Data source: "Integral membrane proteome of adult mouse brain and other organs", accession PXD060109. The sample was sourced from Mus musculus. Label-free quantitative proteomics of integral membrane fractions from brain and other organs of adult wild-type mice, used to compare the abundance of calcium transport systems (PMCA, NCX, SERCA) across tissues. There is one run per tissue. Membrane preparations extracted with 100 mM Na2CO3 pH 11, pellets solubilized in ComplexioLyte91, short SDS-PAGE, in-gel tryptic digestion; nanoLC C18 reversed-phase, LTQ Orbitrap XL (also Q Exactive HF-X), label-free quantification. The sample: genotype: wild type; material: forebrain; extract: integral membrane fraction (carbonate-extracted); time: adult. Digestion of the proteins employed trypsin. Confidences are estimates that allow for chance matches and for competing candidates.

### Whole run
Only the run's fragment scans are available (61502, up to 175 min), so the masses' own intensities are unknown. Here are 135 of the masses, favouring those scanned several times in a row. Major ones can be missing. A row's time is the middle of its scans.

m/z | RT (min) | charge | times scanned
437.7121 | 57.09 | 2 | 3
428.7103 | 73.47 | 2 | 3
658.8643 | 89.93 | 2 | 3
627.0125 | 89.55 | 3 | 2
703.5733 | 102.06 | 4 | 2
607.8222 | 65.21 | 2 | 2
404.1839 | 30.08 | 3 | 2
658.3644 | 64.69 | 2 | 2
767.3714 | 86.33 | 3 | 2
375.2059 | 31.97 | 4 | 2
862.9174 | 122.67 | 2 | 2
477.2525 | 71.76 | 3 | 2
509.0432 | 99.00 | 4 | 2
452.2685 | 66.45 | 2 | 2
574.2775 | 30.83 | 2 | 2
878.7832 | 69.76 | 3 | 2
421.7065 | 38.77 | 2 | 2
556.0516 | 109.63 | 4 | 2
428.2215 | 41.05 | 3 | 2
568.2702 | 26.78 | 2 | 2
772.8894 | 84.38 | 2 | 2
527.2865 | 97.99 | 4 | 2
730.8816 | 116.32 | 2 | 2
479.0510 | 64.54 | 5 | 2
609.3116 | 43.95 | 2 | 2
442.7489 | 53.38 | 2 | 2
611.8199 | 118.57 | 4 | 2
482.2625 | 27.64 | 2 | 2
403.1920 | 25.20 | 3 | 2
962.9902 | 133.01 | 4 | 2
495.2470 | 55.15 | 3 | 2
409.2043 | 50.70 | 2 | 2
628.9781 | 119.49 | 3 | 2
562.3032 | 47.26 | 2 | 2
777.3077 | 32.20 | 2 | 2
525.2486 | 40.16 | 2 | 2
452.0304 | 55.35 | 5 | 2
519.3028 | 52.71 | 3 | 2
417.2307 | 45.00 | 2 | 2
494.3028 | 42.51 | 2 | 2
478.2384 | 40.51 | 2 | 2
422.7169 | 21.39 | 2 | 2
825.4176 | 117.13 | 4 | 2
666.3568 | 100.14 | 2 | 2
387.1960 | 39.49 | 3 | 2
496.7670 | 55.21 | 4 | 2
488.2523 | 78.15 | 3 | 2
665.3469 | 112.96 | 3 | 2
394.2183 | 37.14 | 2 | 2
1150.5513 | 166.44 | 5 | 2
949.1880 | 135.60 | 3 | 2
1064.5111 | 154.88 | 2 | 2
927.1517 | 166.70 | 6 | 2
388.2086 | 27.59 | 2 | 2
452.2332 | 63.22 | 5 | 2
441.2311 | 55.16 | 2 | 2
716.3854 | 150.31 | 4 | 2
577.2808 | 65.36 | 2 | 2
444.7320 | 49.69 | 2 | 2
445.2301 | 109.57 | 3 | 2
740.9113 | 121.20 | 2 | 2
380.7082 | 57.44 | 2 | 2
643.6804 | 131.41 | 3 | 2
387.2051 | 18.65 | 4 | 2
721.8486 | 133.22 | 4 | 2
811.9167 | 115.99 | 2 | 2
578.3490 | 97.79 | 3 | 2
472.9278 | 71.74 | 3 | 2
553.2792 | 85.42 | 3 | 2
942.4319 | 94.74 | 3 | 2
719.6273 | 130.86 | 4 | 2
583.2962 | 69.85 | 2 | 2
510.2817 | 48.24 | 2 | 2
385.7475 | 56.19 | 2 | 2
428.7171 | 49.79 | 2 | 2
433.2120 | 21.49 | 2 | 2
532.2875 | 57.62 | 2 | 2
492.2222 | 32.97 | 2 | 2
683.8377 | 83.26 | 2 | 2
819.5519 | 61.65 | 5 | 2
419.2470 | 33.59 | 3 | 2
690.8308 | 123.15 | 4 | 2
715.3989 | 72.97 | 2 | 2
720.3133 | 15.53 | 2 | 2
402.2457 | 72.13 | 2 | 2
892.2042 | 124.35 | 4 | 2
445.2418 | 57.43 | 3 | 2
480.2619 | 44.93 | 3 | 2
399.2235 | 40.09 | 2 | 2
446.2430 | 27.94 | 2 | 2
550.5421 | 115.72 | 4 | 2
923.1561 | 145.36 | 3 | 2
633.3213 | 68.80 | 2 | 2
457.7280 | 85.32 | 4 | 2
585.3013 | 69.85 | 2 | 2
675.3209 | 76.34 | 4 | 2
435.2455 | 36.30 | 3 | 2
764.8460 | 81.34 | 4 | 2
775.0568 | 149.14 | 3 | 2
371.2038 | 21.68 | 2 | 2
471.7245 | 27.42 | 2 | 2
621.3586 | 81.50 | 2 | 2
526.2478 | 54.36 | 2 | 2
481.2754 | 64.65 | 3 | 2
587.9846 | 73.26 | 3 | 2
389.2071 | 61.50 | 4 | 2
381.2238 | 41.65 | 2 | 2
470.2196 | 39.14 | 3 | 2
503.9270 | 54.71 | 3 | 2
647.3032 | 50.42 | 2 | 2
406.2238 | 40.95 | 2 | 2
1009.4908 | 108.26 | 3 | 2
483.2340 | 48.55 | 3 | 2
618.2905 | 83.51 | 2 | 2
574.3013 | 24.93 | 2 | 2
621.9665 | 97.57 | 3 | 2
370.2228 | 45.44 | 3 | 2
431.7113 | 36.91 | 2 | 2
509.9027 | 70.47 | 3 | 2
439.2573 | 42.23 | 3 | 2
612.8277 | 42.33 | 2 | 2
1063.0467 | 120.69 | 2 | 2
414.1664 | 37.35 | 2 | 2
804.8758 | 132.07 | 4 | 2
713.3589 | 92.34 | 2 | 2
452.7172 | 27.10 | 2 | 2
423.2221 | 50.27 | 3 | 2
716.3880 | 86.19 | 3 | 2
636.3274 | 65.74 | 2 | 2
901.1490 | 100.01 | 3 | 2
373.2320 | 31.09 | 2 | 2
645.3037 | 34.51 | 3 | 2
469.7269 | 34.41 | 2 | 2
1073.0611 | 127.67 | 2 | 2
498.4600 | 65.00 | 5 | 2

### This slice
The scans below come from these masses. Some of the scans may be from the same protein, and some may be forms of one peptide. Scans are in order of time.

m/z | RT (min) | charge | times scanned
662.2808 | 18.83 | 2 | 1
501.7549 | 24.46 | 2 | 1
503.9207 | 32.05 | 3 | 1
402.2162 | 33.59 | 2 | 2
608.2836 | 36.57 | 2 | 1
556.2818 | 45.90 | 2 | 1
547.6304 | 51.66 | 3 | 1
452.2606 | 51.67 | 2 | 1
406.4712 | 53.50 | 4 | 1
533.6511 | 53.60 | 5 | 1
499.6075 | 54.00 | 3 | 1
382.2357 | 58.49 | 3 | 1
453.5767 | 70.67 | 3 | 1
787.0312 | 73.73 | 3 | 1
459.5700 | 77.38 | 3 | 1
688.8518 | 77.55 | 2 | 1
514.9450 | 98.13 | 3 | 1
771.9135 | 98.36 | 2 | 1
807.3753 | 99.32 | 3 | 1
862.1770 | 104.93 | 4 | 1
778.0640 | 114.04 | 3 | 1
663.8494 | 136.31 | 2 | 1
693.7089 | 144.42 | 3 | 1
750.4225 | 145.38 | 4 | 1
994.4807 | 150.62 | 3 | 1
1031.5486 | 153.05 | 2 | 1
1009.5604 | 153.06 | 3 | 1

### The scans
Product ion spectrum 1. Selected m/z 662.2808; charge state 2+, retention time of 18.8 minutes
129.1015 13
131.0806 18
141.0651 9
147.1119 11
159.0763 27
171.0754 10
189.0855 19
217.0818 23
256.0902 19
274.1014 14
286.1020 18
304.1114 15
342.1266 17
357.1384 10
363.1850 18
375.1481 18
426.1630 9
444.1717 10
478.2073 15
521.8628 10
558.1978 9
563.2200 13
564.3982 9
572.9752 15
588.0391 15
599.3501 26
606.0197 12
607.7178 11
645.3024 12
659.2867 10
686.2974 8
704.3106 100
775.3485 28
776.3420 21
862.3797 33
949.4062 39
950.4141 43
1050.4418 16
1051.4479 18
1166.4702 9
Annotated peaks: 147.1119 = y1 +K, 363.1850 = y3 +SE, 478.2073 = y4 +D, 704.3106 = y6 +PE, 775.3485 = y7 +A, 862.3797 = y8 +S, 949.4062 = y9 +S, 1050.4418 = y10 +T, 159.0763 = b2 +AS, 274.1014 = b3 +D, 375.1481 = b4 +T, 129.1015 = y1-H2O, 686.2974 = y6-H2O, 141.0651 = b2-H2O, 256.0902 = b3-H2O, 357.1384 = b4-H2O, 444.1717 = b5-H2O, 131.0806 = a2, 171.0754 = int. TS-H2O, 189.0855 = int. TS, 217.0818 = int. DT, 286.1020 = int. SDT-H2O, 304.1114 = int. SDT, 342.1266 = int. PED, 558.1978 = int. PEDSE, 950.4141 = y9 iso1, 1051.4479 = y10 iso1
Peptide candidates:
#1 ASDTSSAPEDSEK, 0.99
Protein: Sodium-dependent phosphate transporter 2 (Slc20a2, Q80UP8)

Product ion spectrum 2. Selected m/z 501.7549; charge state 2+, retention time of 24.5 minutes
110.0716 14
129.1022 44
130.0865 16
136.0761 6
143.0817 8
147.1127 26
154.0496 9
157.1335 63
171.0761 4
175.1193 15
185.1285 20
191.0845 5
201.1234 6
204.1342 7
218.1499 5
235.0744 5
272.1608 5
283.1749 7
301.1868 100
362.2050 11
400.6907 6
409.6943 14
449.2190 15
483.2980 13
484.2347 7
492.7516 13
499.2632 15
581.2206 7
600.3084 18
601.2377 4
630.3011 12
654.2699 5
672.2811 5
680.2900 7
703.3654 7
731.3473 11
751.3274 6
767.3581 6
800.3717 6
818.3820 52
Annotated peaks: 147.1127 = y1 +K, 218.1499 = y2 +A, 362.2050 = y4 +GS, 499.2632 = y5 +H, 600.3084 = y6 +T, 731.3473 = y7 +M, 818.3820 = y8 +S, 409.6943 = y8(2+), 185.1285 = b2 +AL, 272.1608 = b3 +S, 129.1022 = y1-H2O, 130.0865 = y1-NH3, 201.1234 = y2-NH3, 800.3717 = y8-H2O, 400.6907 = y8-H2O(2+), 157.1335 = a2, 492.7516 = precursor-H2O(2+), 110.0716 = imm H
Peptide candidates:
#1 ALSMTHGSAK, 0.99
Protein: Sodium-dependent phosphate transporter 2 (Slc20a2, Q80UP8)

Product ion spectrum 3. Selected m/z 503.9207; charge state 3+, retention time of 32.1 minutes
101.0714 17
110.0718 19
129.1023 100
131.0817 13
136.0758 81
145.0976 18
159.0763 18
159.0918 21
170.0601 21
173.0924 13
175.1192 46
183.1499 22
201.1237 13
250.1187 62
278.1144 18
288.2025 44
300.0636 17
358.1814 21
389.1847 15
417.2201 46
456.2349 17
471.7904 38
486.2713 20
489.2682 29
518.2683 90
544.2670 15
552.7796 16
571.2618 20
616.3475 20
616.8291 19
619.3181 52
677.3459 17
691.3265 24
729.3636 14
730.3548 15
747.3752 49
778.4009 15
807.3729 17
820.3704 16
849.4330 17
Annotated peaks: 175.1192 = y1 +R, 417.2201 = y4 +GNA, 518.2683 = y5 +T, 619.3181 = y6 +T, 747.3752 = y7 +Q, 552.7796 = y10(2+) +PIM(ox), 616.8291 = y11(2+) +K, 278.1144 = b2 +NY, 616.3475 = b5 +KPI, 729.3636 = y7-H2O, 730.3548 = y7-NH3, 544.2670 = y10-NH3(2+), 389.1847 = b3-NH3, 250.1187 = a2, 131.0817 = int. TG-CO, 159.0763 = int. TG, 358.1814 = int. PIM(ox), 101.0714 = imm Q, 136.0758 = imm Y
Peptide candidates:
#1 NYKPIM(ox)QTTGNAR, 0.99
Protein: Neutral cholesterol ester hydrolase 1 (Nceh1, Q8BLF1)

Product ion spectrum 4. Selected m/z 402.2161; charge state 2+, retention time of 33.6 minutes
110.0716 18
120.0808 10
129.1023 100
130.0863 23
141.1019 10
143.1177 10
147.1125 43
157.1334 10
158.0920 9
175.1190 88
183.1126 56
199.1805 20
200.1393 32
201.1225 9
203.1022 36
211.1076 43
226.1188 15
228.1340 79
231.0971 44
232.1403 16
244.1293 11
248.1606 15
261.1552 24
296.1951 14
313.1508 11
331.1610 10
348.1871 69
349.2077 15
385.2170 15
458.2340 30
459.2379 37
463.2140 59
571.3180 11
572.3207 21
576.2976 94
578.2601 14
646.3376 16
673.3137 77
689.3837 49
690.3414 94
Annotated peaks: 147.1125 = y1 +K, 261.1552 = y2 +N, 348.1871 = y3 +S, 463.2140 = y4 +D, 576.2976 = y5 +L, 690.3414 = y6 +N, 228.1340 = b2 +LN, 129.1023 = y1-H2O, 130.0863 = y1-NH3, 244.1293 = y2-NH3, 331.1610 = y3-NH3, 673.3137 = y6-NH3, 211.1076 = b2-NH3, 200.1393 = a2
Peptide candidates:
#1 LNLDSNK, 0.99
Protein: Leucine-rich repeat transmembrane neuronal protein 4 (Lrrtm4, Q80XG9) (or a close relative)

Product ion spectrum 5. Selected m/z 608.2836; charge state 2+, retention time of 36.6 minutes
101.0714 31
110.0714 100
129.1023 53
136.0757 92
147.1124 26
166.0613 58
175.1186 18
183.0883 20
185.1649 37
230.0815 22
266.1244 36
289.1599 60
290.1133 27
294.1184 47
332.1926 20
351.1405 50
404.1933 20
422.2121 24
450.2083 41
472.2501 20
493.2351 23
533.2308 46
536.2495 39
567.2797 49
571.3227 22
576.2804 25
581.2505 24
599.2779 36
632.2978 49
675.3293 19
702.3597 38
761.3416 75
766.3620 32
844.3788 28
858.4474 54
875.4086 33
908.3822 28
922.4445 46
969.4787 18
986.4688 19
Annotated peaks: none made
Peptide candidates: unidentified

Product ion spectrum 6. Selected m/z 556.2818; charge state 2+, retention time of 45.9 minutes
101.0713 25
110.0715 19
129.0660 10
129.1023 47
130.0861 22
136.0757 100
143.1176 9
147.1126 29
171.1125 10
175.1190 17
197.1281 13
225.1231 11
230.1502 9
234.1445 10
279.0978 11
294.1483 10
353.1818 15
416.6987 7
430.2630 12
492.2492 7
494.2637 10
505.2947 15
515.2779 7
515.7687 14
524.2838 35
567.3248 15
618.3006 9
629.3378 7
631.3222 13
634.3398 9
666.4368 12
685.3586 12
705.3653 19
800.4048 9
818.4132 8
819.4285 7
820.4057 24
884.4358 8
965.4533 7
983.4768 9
Annotated peaks: 147.1126 = y1 +K, 294.1483 = y2 +M(ox), 494.2637 = y4 +SL, 631.3222 = y5 +H, 225.1231 = b2 +(pyro)-QL, 353.1818 = b3 +Q, 618.3006 = b5 +QH, 818.4132 = b7 +SL, 965.4533 = b8 +M(ox), 129.1023 = y1-H2O, 130.0861 = y1-NH3, 230.1502 = y2-CH4SO, 430.2630 = y4-CH4SO, 567.3248 = y5-CH4SO, 492.2492 = y8-NH3(2+), 800.4048 = b7-H2O, 197.1281 = a2, 524.2838 = precursor-CH4SO(2+), 101.0713 = imm Q, 110.0715 = imm H
Peptide candidates:
#1 (pyro)-QLQQHSLM(ox)K, 0.99
Protein: Leucine-rich repeat transmembrane neuronal protein 4 (Lrrtm4, Q80XG9)

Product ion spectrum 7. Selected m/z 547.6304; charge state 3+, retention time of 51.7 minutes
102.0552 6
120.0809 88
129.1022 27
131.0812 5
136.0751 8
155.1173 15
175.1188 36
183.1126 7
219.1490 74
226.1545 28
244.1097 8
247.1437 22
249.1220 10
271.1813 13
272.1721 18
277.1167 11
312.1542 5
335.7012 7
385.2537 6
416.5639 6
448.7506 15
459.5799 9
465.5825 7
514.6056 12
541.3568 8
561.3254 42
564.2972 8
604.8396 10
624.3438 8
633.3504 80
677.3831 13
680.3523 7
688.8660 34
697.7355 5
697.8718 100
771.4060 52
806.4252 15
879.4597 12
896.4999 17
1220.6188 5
Annotated peaks: 175.1188 = y1 +R, 541.3568 = y4 +PLR, 271.1813 = y4(2+), 335.7012 = y5(2+) +E, 896.4999 = y7 +PE, 448.7506 = y7(2+), 561.3254 = y9(2+) +PK, 604.8396 = y10(2+) +S, 633.3504 = y11(2+) +G, 697.8718 = y12(2+) +E, 465.5825 = y12(3+), 771.4060 = y13(2+) +F, 514.6056 = y13(3+), 247.1437 = b2 +VF, 879.4597 = y7-NH3, 624.3438 = y11-H2O(2+), 688.8660 = y12-H2O(2+), 219.1490 = a2, 226.1545 = int. PK, 249.1220 = int. FE-CO, 277.1167 = int. FE, 102.0552 = imm E, 120.0809 = imm F
Peptide candidates:
#1 VFEGSPKPEEPLRR, 0.99
Protein: Neutral cholesterol ester hydrolase 1 (Nceh1, Q8BLF1)

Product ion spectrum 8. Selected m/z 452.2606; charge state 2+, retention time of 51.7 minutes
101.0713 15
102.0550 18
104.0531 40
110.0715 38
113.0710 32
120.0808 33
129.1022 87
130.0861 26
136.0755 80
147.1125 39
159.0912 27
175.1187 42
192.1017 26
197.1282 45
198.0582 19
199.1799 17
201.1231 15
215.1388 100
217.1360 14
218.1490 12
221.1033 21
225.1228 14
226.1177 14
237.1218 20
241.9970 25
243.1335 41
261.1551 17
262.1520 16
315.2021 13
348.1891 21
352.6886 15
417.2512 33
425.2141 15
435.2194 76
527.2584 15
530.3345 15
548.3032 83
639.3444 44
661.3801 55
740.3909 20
Annotated peaks: 147.1125 = y1 +K, 261.1551 = y2 +N, 348.1891 = y3 +S, 435.2194 = y4 +S, 548.3032 = y5 +L, 661.3801 = y6 +I, 243.1335 = b2 +EL, 129.1022 = y1-H2O, 130.0861 = y1-NH3, 225.1228 = b2-H2O, 102.0550 = a1, 215.1388 = a2
Peptide candidates:
#1 ELILSSNK, 0.99
Protein: Leucine-rich repeat transmembrane neuronal protein 4 (Lrrtm4, Q80XG9) (or a close relative)

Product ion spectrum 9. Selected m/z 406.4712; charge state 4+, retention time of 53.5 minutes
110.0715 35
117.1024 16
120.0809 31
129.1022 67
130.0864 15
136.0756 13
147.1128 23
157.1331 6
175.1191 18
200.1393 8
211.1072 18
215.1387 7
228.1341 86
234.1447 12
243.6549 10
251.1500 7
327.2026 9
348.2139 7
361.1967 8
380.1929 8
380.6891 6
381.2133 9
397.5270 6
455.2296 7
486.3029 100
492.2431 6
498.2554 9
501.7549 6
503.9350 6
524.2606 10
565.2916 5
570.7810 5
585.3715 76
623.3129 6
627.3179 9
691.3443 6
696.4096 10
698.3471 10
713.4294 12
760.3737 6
Annotated peaks: 147.1128 = y1 +K, 234.1447 = y2 +S, 381.2133 = y3 +F, 623.3129 = y5 +NQ, 760.3737 = y6 +H, 380.6891 = y6(2+), 501.7549 = y8(2+) +LE, 691.3443 = y11(2+) +ELH, 503.9350 = y12(3+) +K, 129.1022 = y1-H2O, 130.0864 = y1-NH3, 492.2431 = y4-NH3, 380.1929 = int. ELH, 110.0715 = imm H, 120.0809 = imm F
Peptide candidates:
#1 LKELHLEHNQFSK, 0.99
Protein: Leucine-rich repeat transmembrane neuronal protein 4 (Lrrtm4, Q80XG9) (or a close relative)
Another precursor seems to contribute: VQVPLTR, 2+, precursor 406.75. Ions: 175.1191 = y1, 228.1341 = b2, 327.2026 = b3, 486.3029 = y4, 585.3715 = y5, 713.4294 = y6

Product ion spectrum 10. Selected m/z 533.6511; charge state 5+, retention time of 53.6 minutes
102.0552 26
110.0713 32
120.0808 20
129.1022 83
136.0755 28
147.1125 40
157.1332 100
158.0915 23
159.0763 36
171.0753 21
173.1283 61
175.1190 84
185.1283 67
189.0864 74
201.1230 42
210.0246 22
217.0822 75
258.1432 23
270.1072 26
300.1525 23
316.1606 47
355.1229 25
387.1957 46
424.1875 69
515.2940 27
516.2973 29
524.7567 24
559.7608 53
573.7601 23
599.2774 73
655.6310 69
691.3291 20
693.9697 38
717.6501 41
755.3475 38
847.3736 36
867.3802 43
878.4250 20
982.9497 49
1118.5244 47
Annotated peaks: 147.1125 = y1 +K, 1118.5244 = y9, 559.7608 = y9(2+), 982.9497 = y16(2+), 655.6310 = y16(3+), 693.9697 = y17(3+) +D, 717.6501 = y18(3+) +A, 755.3475 = y19(3+) +L, 185.1283 = b2 +LA, 129.1022 = y1-H2O, 258.1432 = y2-H2O, 157.1332 = a2, 300.1525 = int. LAD, 102.0552 = imm E, 110.0713 = imm H
Peptide candidates:
#1 LASELADPDRPHEDPTEEEKEEK, 0.90
Protein: Sodium-dependent phosphate transporter 2 (Slc20a2, Q80UP8)

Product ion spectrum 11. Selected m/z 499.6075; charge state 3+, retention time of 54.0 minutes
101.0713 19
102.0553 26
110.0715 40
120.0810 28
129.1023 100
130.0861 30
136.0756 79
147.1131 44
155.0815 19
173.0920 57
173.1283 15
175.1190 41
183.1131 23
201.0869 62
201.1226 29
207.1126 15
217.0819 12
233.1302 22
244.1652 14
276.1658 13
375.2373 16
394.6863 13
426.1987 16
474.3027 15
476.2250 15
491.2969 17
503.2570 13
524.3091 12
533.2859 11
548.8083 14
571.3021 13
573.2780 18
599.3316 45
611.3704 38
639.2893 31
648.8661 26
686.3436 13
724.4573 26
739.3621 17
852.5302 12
Annotated peaks: 175.1190 = y1 +R, 375.2373 = y3 +TV, 474.3027 = y4 +V, 491.2969 = y8(2+), 548.8083 = y9(2+) +D, 599.3316 = y10(2+) +T, 648.8661 = y11(2+) +V, 201.0869 = b2 +AE, 503.2570 = b9-H2O(2+), 173.0920 = a2, 102.0553 = imm E, 110.0715 = imm H
Peptide candidates:
#1 AEVTDEKLHVTVR, 0.99
Protein: Protein kinase C alpha type (Prkca, P20444)

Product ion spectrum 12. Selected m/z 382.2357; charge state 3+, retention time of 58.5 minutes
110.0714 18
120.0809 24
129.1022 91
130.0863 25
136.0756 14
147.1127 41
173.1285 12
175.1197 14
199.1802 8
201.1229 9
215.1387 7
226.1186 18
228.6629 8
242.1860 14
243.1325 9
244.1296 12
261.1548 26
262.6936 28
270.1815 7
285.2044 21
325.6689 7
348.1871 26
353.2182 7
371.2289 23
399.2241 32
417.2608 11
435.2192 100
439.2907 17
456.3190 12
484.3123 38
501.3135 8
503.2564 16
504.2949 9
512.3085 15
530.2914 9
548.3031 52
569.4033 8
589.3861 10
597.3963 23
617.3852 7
Compared with scan 8, this peptide measures about 241.18 Da heavier. Recurring here: scan 8's y1, y2, y3, y4 and y5. Moved by the same mass: that scan's b2 to 484.3123 (b4 here).
Annotated peaks: 147.1127 = y1 +K, 261.1548 = y2 +N, 348.1871 = y3 +S, 435.2192 = y4 +S, 548.3031 = y5 +L, 242.1860 = b2 +LK, 371.2289 = b3 +E, 484.3123 = b4 +L, 597.3963 = b5 +I, 129.1022 = y1-H2O, 130.0863 = y1-NH3, 244.1296 = y2-NH3, 530.2914 = y5-H2O, 353.2182 = b3-H2O, 456.3190 = a4, 569.4033 = a5, 173.1285 = int. LS-CO, 201.1229 = int. LS, 215.1387 = int. EL-CO, 243.1325 = int. EL
Peptide candidates:
#1 LKELILSSNK, 0.99
Protein: Leucine-rich repeat transmembrane neuronal protein 4 (Lrrtm4, Q80XG9) (or a close relative)

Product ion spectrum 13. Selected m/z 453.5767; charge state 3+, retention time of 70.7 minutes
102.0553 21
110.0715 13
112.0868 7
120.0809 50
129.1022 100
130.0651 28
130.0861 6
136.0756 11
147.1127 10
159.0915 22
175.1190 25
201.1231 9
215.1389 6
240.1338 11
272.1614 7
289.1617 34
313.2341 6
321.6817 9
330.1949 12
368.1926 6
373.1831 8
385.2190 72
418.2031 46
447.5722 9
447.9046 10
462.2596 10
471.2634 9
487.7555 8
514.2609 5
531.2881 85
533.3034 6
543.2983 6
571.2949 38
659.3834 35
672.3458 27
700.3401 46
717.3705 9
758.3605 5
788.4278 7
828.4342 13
Annotated peaks: 175.1190 = y1 +R, 289.1617 = y2 +N, 418.2031 = y3 +E, 531.2881 = y4 +L, 659.3834 = y5 +K, 330.1949 = y5(2+), 788.4278 = y6 +E, 487.7555 = y7(2+) +W, 385.2190 = b3 +RID, 571.2949 = b4 +W, 700.3401 = b5 +E, 828.4342 = b6 +K, 471.2634 = b7(2+) +L, 514.2609 = y4-NH3, 321.6817 = y5-NH3(2+), 368.1926 = b3-NH3, 462.2596 = b7-H2O(2+), 672.3458 = a5, 447.5722 = precursor-H2O(3+), 447.9046 = precursor-NH3(3+), 102.0553 = imm E, 112.0868 = imm R-NH3, 159.0915 = imm W
Peptide candidates:
#1 RIDWEKLENR, 0.99
Protein: Protein kinase C alpha type (Prkca, P20444)

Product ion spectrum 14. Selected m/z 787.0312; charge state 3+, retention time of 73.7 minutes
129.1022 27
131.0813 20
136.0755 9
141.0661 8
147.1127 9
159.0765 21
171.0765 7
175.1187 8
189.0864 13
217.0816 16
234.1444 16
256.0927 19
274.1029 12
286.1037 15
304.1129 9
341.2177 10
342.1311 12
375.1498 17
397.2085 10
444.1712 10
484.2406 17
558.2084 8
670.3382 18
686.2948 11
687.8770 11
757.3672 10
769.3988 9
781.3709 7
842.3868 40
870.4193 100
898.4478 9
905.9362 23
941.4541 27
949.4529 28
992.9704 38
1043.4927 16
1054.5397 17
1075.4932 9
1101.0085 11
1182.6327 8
Relative to scan 1, the neutral mass is about 1035.52 Da heavier. Recurring here: that scan's b2, b3, b4 and y1.
Annotated peaks: 147.1127 = y1 +K, 234.1444 = y2 +S, 397.2085 = y3 +Y, 484.2406 = y4 +S, 670.3382 = y6 +SV, 842.3868 = y8 +GD, 941.4541 = y9 +V, 1054.5397 = y10 +L, 1182.6327 = y11 +K, 757.3672 = y14(2+) +DSE, 870.4193 = y16(2+) +PE, 905.9362 = y17(2+) +A, 949.4529 = y18(2+) +S, 992.9704 = y19(2+) +S, 1043.4927 = y20(2+) +T, 1101.0085 = y21(2+) +D, 159.0765 = b2 +AS, 274.1029 = b3 +D, 375.1498 = b4 +T, 129.1022 = y1-H2O, 141.0661 = b2-H2O, 256.0927 = b3-H2O, 444.1712 = b5-H2O, 131.0813 = a2, 171.0765 = int. TS-H2O, 189.0864 = int. TS, 217.0816 = int. DT, 286.1037 = int. SDT-H2O, 304.1129 = int. SDT, 342.1311 = int. PED, 686.2948 = int. PEDSEK, 136.0755 = imm Y
Peptide candidates:
#1 ASDTSSAPEDSEKLVGDSVSYSK, 0.99
Protein: Sodium-dependent phosphate transporter 2 (Slc20a2, Q80UP8)

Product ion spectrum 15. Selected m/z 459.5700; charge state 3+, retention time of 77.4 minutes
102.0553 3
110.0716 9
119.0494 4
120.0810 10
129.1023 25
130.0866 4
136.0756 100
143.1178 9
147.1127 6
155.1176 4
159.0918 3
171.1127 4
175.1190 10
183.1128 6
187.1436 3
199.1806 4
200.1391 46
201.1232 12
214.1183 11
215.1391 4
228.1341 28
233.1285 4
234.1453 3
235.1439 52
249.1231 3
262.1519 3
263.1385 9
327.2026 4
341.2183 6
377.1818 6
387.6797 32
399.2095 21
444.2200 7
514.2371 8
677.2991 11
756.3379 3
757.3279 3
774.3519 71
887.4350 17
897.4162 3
Annotated peaks: 175.1190 = y1 +R, 262.1519 = y2 +S, 399.2095 = y3 +H, 514.2371 = y4 +D, 677.2991 = y5 +Y, 774.3519 = y6 +P, 387.6797 = y6(2+), 887.4350 = y7 +L, 444.2200 = y7(2+), 263.1385 = b2 +YV, 377.1818 = b3 +N, 756.3379 = y6-H2O, 757.3279 = y6-NH3, 235.1439 = a2, 200.1391 = int. NI-CO, 214.1183 = int. VN, 228.1341 = int. NI, 327.2026 = int. VNI, 341.2183 = int. NIL, 110.0716 = imm H, 136.0756 = imm Y
Peptide candidates:
#1 YVNILPYDHSR, 0.99
Protein: Receptor-type tyrosine-protein phosphatase alpha (Ptpra, Q91V35)

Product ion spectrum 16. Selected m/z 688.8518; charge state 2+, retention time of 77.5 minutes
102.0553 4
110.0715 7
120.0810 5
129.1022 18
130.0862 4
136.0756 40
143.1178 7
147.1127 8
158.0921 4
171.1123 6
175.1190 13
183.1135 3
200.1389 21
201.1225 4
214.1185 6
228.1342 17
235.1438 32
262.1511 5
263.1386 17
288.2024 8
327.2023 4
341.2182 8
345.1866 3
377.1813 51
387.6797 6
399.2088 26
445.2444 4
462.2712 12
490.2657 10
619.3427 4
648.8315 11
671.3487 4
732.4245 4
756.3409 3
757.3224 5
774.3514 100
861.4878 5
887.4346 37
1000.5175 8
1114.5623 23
Same neutral mass as scan 15, at another charge and at about the same time. Recurring here: scan 15's b2, b3, y1, y2, y3, y6, y6(2+) and y7.
Annotated peaks: 175.1190 = y1 +R, 262.1511 = y2 +S, 399.2088 = y3 +H, 774.3514 = y6 +PYD, 387.6797 = y6(2+), 887.4346 = y7 +L, 1000.5175 = y8 +I, 1114.5623 = y9 +N, 263.1386 = b2 +YV, 377.1813 = b3 +N, 490.2657 = b4 +I, 158.0921 = y1-NH3, 756.3409 = y6-H2O, 757.3224 = y6-NH3, 235.1438 = a2, 462.2712 = a4, 200.1389 = int. NI-CO, 214.1185 = int. VN, 228.1342 = int. NI, 327.2023 = int. VNI, 341.2182 = int. NIL, 110.0715 = imm H, 136.0756 = imm Y
Peptide candidates:
#1 YVNILPYDHSR, 0.99
Protein: Receptor-type tyrosine-protein phosphatase alpha (Ptpra, Q91V35)

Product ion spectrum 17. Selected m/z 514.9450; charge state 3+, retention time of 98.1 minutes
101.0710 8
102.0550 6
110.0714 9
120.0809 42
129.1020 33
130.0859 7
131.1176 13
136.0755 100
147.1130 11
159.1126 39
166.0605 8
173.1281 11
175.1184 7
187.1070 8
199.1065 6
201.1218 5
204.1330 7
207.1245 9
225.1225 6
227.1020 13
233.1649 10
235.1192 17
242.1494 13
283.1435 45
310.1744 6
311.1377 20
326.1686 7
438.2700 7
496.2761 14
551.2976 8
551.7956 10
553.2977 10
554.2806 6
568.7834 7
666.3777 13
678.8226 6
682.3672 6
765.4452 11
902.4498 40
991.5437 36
Annotated peaks: 147.1130 = y1 +K, 310.1744 = y2 +Y, 438.2700 = y3 +K, 553.2977 = y4 +D, 666.3777 = y5 +L, 765.4452 = y6 +V, 991.5437 = y8 +PE, 496.2761 = y8(2+), 311.1377 = b2 +YF, 129.1020 = y1-H2O, 130.0859 = y1-NH3, 551.2976 = y9-H2O(2+), 551.7956 = y9-NH3(2+), 283.1435 = a2, 199.1065 = int. PE-CO, 227.1020 = int. PE, 242.1494 = int. LQ, 326.1686 = int. PEV, 554.2806 = int. PEVLD, 101.0710 = imm Q, 102.0550 = imm E, 120.0809 = imm F, 136.0755 = imm Y
Peptide candidates:
#1 YFLQPEVLDKYK, 0.99
Protein: Neutral cholesterol ester hydrolase 1 (Nceh1, Q8BLF1)

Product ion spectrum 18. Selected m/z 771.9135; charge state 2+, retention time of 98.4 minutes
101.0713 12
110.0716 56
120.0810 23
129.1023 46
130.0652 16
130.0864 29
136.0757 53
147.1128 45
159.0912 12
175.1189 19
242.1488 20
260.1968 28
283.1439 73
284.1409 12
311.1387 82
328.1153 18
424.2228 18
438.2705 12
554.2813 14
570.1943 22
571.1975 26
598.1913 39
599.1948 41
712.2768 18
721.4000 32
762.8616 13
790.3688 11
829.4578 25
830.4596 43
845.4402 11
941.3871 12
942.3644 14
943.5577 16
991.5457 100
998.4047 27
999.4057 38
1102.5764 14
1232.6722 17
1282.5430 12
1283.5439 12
The same neutral mass as scan 17, at another charge and at about the same time. Recurring here: scan 17's b2, y1, y3 and y8.
Annotated peaks: 147.1128 = y1 +K, 438.2705 = y3 +KY, 991.5457 = y8, 311.1387 = b2 +YF, 424.2228 = b3 +L, 129.1023 = y1-H2O, 130.0864 = y1-NH3, 1102.5764 = y9-NH3, 283.1439 = a2, 242.1488 = int. LQ, 554.2813 = int. PEVLD, 101.0713 = imm Q, 120.0810 = imm F, 136.0757 = imm Y
Peptide candidates:
#1 YFLQPEVLDKYK, 0.90
Protein: Neutral cholesterol ester hydrolase 1 (Nceh1, Q8BLF1)

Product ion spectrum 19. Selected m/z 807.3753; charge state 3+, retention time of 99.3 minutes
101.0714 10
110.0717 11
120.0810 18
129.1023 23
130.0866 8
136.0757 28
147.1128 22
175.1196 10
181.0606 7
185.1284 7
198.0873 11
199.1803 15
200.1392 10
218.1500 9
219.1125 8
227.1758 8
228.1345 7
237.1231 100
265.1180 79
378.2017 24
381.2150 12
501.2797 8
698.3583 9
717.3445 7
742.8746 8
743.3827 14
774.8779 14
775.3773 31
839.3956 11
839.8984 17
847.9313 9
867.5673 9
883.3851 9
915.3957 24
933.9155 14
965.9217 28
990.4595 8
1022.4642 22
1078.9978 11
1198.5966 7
Annotated peaks: 147.1128 = y1 +K, 218.1500 = y2 +A, 381.2150 = y3 +Y, 698.3583 = y6 +GIM(ox), 774.8779 = y13(2+), 839.3956 = y14(2+) +E, 265.1180 = b2 +TY, 378.2017 = b3 +I, 129.1023 = y1-H2O, 130.0866 = y1-NH3, 200.1392 = y2-H2O, 742.8746 = y13-CH4SO(2+), 237.1231 = a2, 199.1803 = int. IL-CO, 227.1758 = int. IL, 110.0717 = imm H, 136.0757 = imm Y, 743.3827 = y13-CH4SO(2+) iso1, 839.8984 = y14(2+) iso1
Peptide candidates:
#1 TYILTC(triox)EHDVLRDDGIM(ox)YAK, 0.35
Protein: Neutral cholesterol ester hydrolase 1 (Nceh1, Q8BLF1), if the peptide is right

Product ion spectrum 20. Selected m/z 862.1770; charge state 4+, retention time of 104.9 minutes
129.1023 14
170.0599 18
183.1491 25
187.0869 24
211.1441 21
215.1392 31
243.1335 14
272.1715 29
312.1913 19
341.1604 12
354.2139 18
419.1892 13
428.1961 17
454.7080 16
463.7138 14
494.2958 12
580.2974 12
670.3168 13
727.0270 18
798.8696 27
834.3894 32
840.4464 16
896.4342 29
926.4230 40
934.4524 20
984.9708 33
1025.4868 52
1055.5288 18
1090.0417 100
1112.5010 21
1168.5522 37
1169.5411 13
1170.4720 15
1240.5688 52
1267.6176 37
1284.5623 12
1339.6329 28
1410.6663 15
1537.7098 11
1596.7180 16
Annotated peaks: 272.1715 = y2 +PR, 580.2974 = y5 +GNH, 896.4342 = y9, 1025.4868 = y10 +E, 1112.5010 = y11 +S, 1240.5688 = y13 +GA, 1339.6329 = y14 +V, 670.3168 = y14(2+), 1410.6663 = y15 +A, 1596.7180 = y17 +GE, 798.8696 = y17(2+), 834.3894 = y18(2+) +A, 934.4524 = y20(2+) +SL, 984.9708 = y21(2+) +T, 1090.0417 = y23(2+) +PL, 727.0270 = y23(3+), 243.1335 = b2 +EL, 1168.5522 = b12, 1267.6176 = b13 +V, 215.1392 = a2, 312.1913 = a3, 183.1491 = int. LP-CO, 211.1441 = int. LP, 354.2139 = int. PGAK
Peptide candidates:
#1 ELPGAKPSDDSAVPLTSLAGEAVGASEGTSAGNHPR, 0.90
Protein: Sodium-dependent phosphate transporter 2 (Slc20a2, Q80UP8)

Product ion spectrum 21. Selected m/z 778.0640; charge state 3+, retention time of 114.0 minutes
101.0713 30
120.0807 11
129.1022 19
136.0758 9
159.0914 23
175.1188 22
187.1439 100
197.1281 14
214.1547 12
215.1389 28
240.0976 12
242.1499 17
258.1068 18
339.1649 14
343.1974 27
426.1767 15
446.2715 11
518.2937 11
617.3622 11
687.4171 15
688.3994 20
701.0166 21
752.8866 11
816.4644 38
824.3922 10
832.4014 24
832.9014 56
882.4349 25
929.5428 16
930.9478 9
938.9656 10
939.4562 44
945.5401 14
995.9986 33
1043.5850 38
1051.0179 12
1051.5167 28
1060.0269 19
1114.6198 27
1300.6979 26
Annotated peaks: 175.1188 = y1 +R, 518.2937 = y4 +ETI, 617.3622 = y5 +V, 688.3994 = y6 +A, 945.5401 = y8 +EK, 832.4014 = y14(2+), 938.9656 = y16(2+) +NV, 215.1389 = b2 +TI, 343.1974 = b3 +Q, 1051.0179 = y18-NH3(2+), 197.1281 = b2-H2O, 187.1439 = a2, 101.0713 = imm Q, 1051.5167 = y18-NH3(2+) iso1
Peptide candidates:
#1 TIQLNVC(cam)NSEEVEKAVETIR, 0.90
Protein: D-beta-hydroxybutyrate dehydrogenase, mitochondrial (Bdh1, Q80XN0)

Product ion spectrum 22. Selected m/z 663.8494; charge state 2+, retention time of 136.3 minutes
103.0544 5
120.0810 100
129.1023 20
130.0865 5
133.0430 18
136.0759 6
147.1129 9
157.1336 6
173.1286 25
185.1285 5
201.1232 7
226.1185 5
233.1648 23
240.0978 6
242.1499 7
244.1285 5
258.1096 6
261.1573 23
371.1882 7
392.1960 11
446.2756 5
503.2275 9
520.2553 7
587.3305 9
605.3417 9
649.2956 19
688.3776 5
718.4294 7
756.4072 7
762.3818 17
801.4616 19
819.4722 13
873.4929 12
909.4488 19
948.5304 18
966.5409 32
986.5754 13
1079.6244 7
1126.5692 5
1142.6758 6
Annotated peaks: 147.1129 = y1 +K, 446.2756 = y3 +WL, 756.4072 = y5 +FY, 966.5409 = y7 +PL, 1126.5692 = y8 +C(cam), 201.1232 = b2 +SI, 129.1023 = y1-H2O, 130.0865 = y1-NH3, 173.1286 = a2, 120.0810 = imm F, 133.0430 = imm C(cam), 136.0759 = imm Y
Peptide candidates:
#1 SIC(cam)PLFYWLK, 0.99
Protein: Leucine-rich repeat transmembrane neuronal protein 4 (Lrrtm4, Q80XG9)

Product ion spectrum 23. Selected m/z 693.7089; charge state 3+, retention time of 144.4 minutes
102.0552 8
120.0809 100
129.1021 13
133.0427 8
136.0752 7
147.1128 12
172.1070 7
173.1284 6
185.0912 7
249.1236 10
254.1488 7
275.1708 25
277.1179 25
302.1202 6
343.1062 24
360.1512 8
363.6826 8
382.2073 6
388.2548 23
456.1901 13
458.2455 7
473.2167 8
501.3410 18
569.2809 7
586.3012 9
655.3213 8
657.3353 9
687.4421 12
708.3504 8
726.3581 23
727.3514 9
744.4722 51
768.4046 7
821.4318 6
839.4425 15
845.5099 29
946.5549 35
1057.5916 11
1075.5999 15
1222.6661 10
Annotated peaks: 147.1128 = y1 +K, 275.1708 = y3 +GA, 388.2548 = y4 +L, 501.3410 = y5 +L, 687.4421 = y7 +SV, 845.5099 = y9 +TG, 946.5549 = y10 +T, 1075.5999 = y11 +E, 1222.6661 = y12 +F, 473.2167 = b4, 586.3012 = b5 +L, 657.3353 = b6 +A, 129.1021 = y1-H2O, 1057.5916 = y11-H2O, 343.1062 = b3-NH3, 456.1901 = b4-NH3, 726.3581 = b7-H2O, 839.4425 = b8-H2O, 172.1070 = a2, 249.1236 = int. FE-CO, 277.1179 = int. FE, 458.2455 = int. AC(cam)IL, 102.0552 = imm E, 120.0809 = imm F, 133.0427 = imm C(cam)
Peptide candidates:
#1 QAC(cam)ILASIFETTGSVLLGAK, 0.99
Protein: Sodium-dependent phosphate transporter 2 (Slc20a2, Q80UP8)

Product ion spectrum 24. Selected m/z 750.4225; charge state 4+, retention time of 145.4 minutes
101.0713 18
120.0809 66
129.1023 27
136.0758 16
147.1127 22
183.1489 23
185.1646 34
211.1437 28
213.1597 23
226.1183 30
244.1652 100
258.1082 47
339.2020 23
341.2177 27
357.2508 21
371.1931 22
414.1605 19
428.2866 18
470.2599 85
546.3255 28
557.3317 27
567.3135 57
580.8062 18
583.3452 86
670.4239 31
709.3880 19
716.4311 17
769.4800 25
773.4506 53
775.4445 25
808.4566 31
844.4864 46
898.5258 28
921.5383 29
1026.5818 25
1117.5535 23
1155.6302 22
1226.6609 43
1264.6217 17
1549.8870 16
Annotated peaks: 147.1127 = y1 +K, 244.1652 = y2 +P, 357.2508 = y3 +L, 428.2866 = y4 +A, 557.3317 = y5 +E, 769.4800 = y7 +VL, 898.5258 = y8 +E, 1026.5818 = y9 +Q, 1155.6302 = y10 +E, 1226.6609 = y11 +A, 1549.8870 = y14 +PLI, 775.4445 = y14(2+), 213.1597 = b2 +IV, 341.2177 = b3 +Q, 470.2599 = b4 +E, 583.3452 = b5 +I, 808.4566 = b7 +PQ, 921.5383 = b8 +L, 129.1023 = y1-H2O, 185.1646 = a2, 183.1489 = int. IP-CO, 211.1437 = int. IP, 226.1183 = int. PQ, 258.1082 = int. QE, 339.2020 = int. IPQ, 371.1931 = int. QEI, 567.3135 = int. PQLLD, 101.0713 = imm Q
Peptide candidates:
#1 IVQEIPQLLDAAASPLIAEQEVLEALPK, 0.99
Protein: Neutral cholesterol ester hydrolase 1 (Nceh1, Q8BLF1)

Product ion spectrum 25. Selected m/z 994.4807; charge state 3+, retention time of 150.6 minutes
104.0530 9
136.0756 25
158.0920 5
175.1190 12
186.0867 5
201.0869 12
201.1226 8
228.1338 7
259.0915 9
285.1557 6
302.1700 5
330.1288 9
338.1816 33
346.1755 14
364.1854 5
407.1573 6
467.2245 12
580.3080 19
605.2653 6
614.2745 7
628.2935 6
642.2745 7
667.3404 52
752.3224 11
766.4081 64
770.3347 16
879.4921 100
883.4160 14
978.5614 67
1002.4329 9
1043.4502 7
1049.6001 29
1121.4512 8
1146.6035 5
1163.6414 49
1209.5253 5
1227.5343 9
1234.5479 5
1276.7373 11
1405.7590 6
Annotated peaks: 175.1190 = y1 +R, 338.1816 = y2 +Y, 467.2245 = y3 +E, 580.3080 = y4 +I, 667.3404 = y5 +S, 766.4081 = y6 +V, 879.4921 = y7 +I, 978.5614 = y8 +V, 1049.6001 = y9 +A, 1163.6414 = y10 +N, 1405.7590 = y12 +EL, 201.1226 = b2 +IS, 364.1854 = b3 +Y, 642.2745 = b5 +YD, 770.3347 = b6 +Q, 883.4160 = b7 +L, 1043.4502 = b8 +C(cam), 158.0920 = y1-NH3, 1146.6035 = y10-NH3, 346.1755 = b3-H2O, 752.3224 = b6-H2O, 1227.5343 = b10-H2O, 186.0867 = int. NA, 201.0869 = int. AE, 228.1338 = int. LN, 259.0915 = int. EE, 285.1557 = int. NAV, 330.1288 = int. AEE, 407.1573 = int. YDQ, 104.0530 = imm M, 136.0756 = imm Y
Peptide candidates:
#1 ISYYDQLC(cam)TTMAEELNAVIVSIEYR, 0.99
Protein: Neutral cholesterol ester hydrolase 1 (Nceh1, Q8BLF1)

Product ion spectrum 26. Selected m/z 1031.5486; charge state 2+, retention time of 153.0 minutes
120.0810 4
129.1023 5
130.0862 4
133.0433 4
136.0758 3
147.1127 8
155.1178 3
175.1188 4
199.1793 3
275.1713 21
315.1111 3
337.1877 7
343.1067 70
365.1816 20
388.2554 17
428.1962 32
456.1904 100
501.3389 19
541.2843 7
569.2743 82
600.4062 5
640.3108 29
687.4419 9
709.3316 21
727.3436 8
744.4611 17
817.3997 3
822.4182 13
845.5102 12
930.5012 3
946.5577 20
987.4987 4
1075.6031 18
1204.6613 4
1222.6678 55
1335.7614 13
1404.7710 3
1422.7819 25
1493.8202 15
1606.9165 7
Against scan 23, this peptide measures about 17.02 Da lighter. The peaks in common include scan 23's y3, y4, y5, y7, y9, y10, y11 and y12. Moved by the same mass: scan 23's b4 to 456.1904, b5 to 569.2743, b6 to 640.3108.
Annotated peaks: 147.1127 = y1 +K, 275.1713 = y3 +GA, 388.2554 = y4 +L, 501.3389 = y5 +L, 600.4062 = y6 +V, 687.4419 = y7 +S, 744.4611 = y8 +G, 845.5102 = y9 +T, 946.5577 = y10 +T, 1075.6031 = y11 +E, 1222.6678 = y12 +F, 1335.7614 = y13 +I, 1422.7819 = y14 +S, 1493.8202 = y15 +A, 1606.9165 = y16 +L, 343.1067 = b3 +(pyro)-QAC(cam), 456.1904 = b4 +I, 569.2743 = b5 +L, 640.3108 = b6 +A, 727.3436 = b7 +S, 987.4987 = b9 +IF, 129.1023 = y1-H2O, 130.0862 = y1-NH3, 1204.6613 = y12-H2O, 1404.7710 = y14-H2O, 709.3316 = b7-H2O, 822.4182 = b8-H2O, 315.1111 = a3, 428.1962 = a4, 541.2843 = a5, 120.0810 = imm F, 133.0433 = imm C(cam)
Peptide candidates:
#1 (pyro)-QAC(cam)ILASIFETTGSVLLGAK, 0.99
Protein: Sodium-dependent phosphate transporter 2 (Slc20a2, Q80UP8)

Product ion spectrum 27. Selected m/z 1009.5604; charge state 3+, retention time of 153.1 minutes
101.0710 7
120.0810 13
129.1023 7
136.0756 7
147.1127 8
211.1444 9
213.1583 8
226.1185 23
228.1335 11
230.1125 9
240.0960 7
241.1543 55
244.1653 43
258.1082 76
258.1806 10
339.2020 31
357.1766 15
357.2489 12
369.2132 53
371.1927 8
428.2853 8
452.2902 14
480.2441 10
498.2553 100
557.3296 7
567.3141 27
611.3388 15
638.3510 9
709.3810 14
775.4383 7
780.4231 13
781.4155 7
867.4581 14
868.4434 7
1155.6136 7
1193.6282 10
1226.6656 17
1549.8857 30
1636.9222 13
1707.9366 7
Relative to scan 24, this peptide measures about 28.00 Da heavier. The peaks in common include that scan's y2, y3, y4, y5, y10, y11, y14 and y14(2+). Moved by the same mass: that scan's b2 to 241.1543, b3 to 369.2132, b4 to 498.2553, b5 to 611.3388.
Annotated peaks: 147.1127 = y1 +K, 244.1653 = y2 +P, 357.2489 = y3 +L, 428.2853 = y4 +A, 557.3296 = y5 +E, 1155.6136 = y10, 1226.6656 = y11 +A, 1549.8857 = y14 +PLI, 775.4383 = y14(2+), 1636.9222 = y15 +S, 1707.9366 = y16 +A, 241.1543 = b2 +(fo)-IV, 369.2132 = b3 +Q, 498.2553 = b4 +E, 611.3388 = b5 +I, 129.1023 = y1-H2O, 480.2441 = b4-H2O, 213.1583 = a2, 211.1444 = int. IP, 226.1185 = int. PQ, 228.1335 = int. VQ, 230.1125 = int. AAS, 240.0960 = int. QE-H2O, 258.1082 = int. QE, 339.2020 = int. IPQ, 357.1766 = int. VQE, 371.1927 = int. QEI, 567.3141 = int. PQLLD, 638.3510 = int. PQLLDA, 101.0710 = imm Q
Peptide candidates:
#1 (fo)-IVQEIPQLLDAAASPLIAEQEVLEALPK, 0.90
Protein: Neutral cholesterol ester hydrolase 1 (Nceh1, Q8BLF1)

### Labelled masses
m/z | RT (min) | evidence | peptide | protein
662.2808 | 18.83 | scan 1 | ASDTSSAPEDSEK | Slc20a2
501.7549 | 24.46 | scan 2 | ALSMTHGSAK | Slc20a2
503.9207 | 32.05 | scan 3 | NYKPIM(ox)QTTGNAR | Nceh1
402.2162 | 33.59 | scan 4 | LNLDSNK | Lrrtm4 (or a close relative)
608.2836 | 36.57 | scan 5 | unknown | -
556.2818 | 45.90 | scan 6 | (pyro)-QLQQHSLM(ox)K | Lrrtm4
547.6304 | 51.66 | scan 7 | VFEGSPKPEEPLRR | Nceh1
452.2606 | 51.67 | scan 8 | ELILSSNK | Lrrtm4 (or a close relative)
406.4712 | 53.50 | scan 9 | LKELHLEHNQFSK | Lrrtm4 (or a close relative)
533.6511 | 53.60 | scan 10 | LASELADPDRPHEDPTEEEKEEK | Slc20a2
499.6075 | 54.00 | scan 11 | AEVTDEKLHVTVR | Prkca
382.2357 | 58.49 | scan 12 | LKELILSSNK | Lrrtm4 (or a close relative)
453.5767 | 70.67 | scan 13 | RIDWEKLENR | Prkca
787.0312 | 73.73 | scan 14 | ASDTSSAPEDSEKLVGDSVSYSK | Slc20a2
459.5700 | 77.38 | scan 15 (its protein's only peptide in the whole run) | YVNILPYDHSR | Ptpra (rests on one peptide)
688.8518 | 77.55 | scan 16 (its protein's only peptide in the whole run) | YVNILPYDHSR | Ptpra (rests on one peptide)
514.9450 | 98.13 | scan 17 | YFLQPEVLDKYK | Nceh1
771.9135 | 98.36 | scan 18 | YFLQPEVLDKYK | Nceh1
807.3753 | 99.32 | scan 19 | TYILTC(triox)EHDVLRDDGIM(ox)YAK (only a guess) | Nceh1, if the peptide is right
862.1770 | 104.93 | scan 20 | ELPGAKPSDDSAVPLTSLAGEAVGASEGTSAGNHPR | Slc20a2
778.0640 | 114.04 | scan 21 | TIQLNVC(cam)NSEEVEKAVETIR | Bdh1
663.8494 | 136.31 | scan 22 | SIC(cam)PLFYWLK | Lrrtm4
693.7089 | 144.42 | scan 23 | QAC(cam)ILASIFETTGSVLLGAK | Slc20a2
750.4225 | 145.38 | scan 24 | IVQEIPQLLDAAASPLIAEQEVLEALPK | Nceh1
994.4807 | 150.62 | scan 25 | ISYYDQLC(cam)TTMAEELNAVIVSIEYR | Nceh1
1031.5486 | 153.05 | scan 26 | (pyro)-QAC(cam)ILASIFETTGSVLLGAK | Slc20a2
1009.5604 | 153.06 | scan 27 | (fo)-IVQEIPQLLDAAASPLIAEQEVLEALPK | Nceh1

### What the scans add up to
- Scans 1, 2, 10, 14, 20, 23 and 26: 6 peptides of Sodium-dependent phosphate transporter 2 (Slc20a2, Q80UP8). These scans cover residues 46-65, 273-308, 314-323, 404-426 and 457-479 of its 656 residues.
- Scans 3, 7, 17, 18, 24, 25 and 27: 5 peptides of Neutral cholesterol ester hydrolase 1 (Nceh1, Q8BLF1). These scans cover residues 94-107, 124-148, 168-179 and 299-339 of its 408 residues. Scan 19 may belong here too.
- Scans 4, 6, 8, 9, 12 and 22: 6 peptides of Leucine-rich repeat transmembrane neuronal protein 4 (Lrrtm4, Q80XG9). These scans cover residues 111-120, 207-219, 282-288, 318-327 and 456-464 of its 590 residues. 4 of the peptides could also come from a close relative.
- Scans 11 and 13: 2 peptides of Protein kinase C alpha type (Prkca, P20444). These scans cover residues 166-178 and 599-608 of its 672 residues.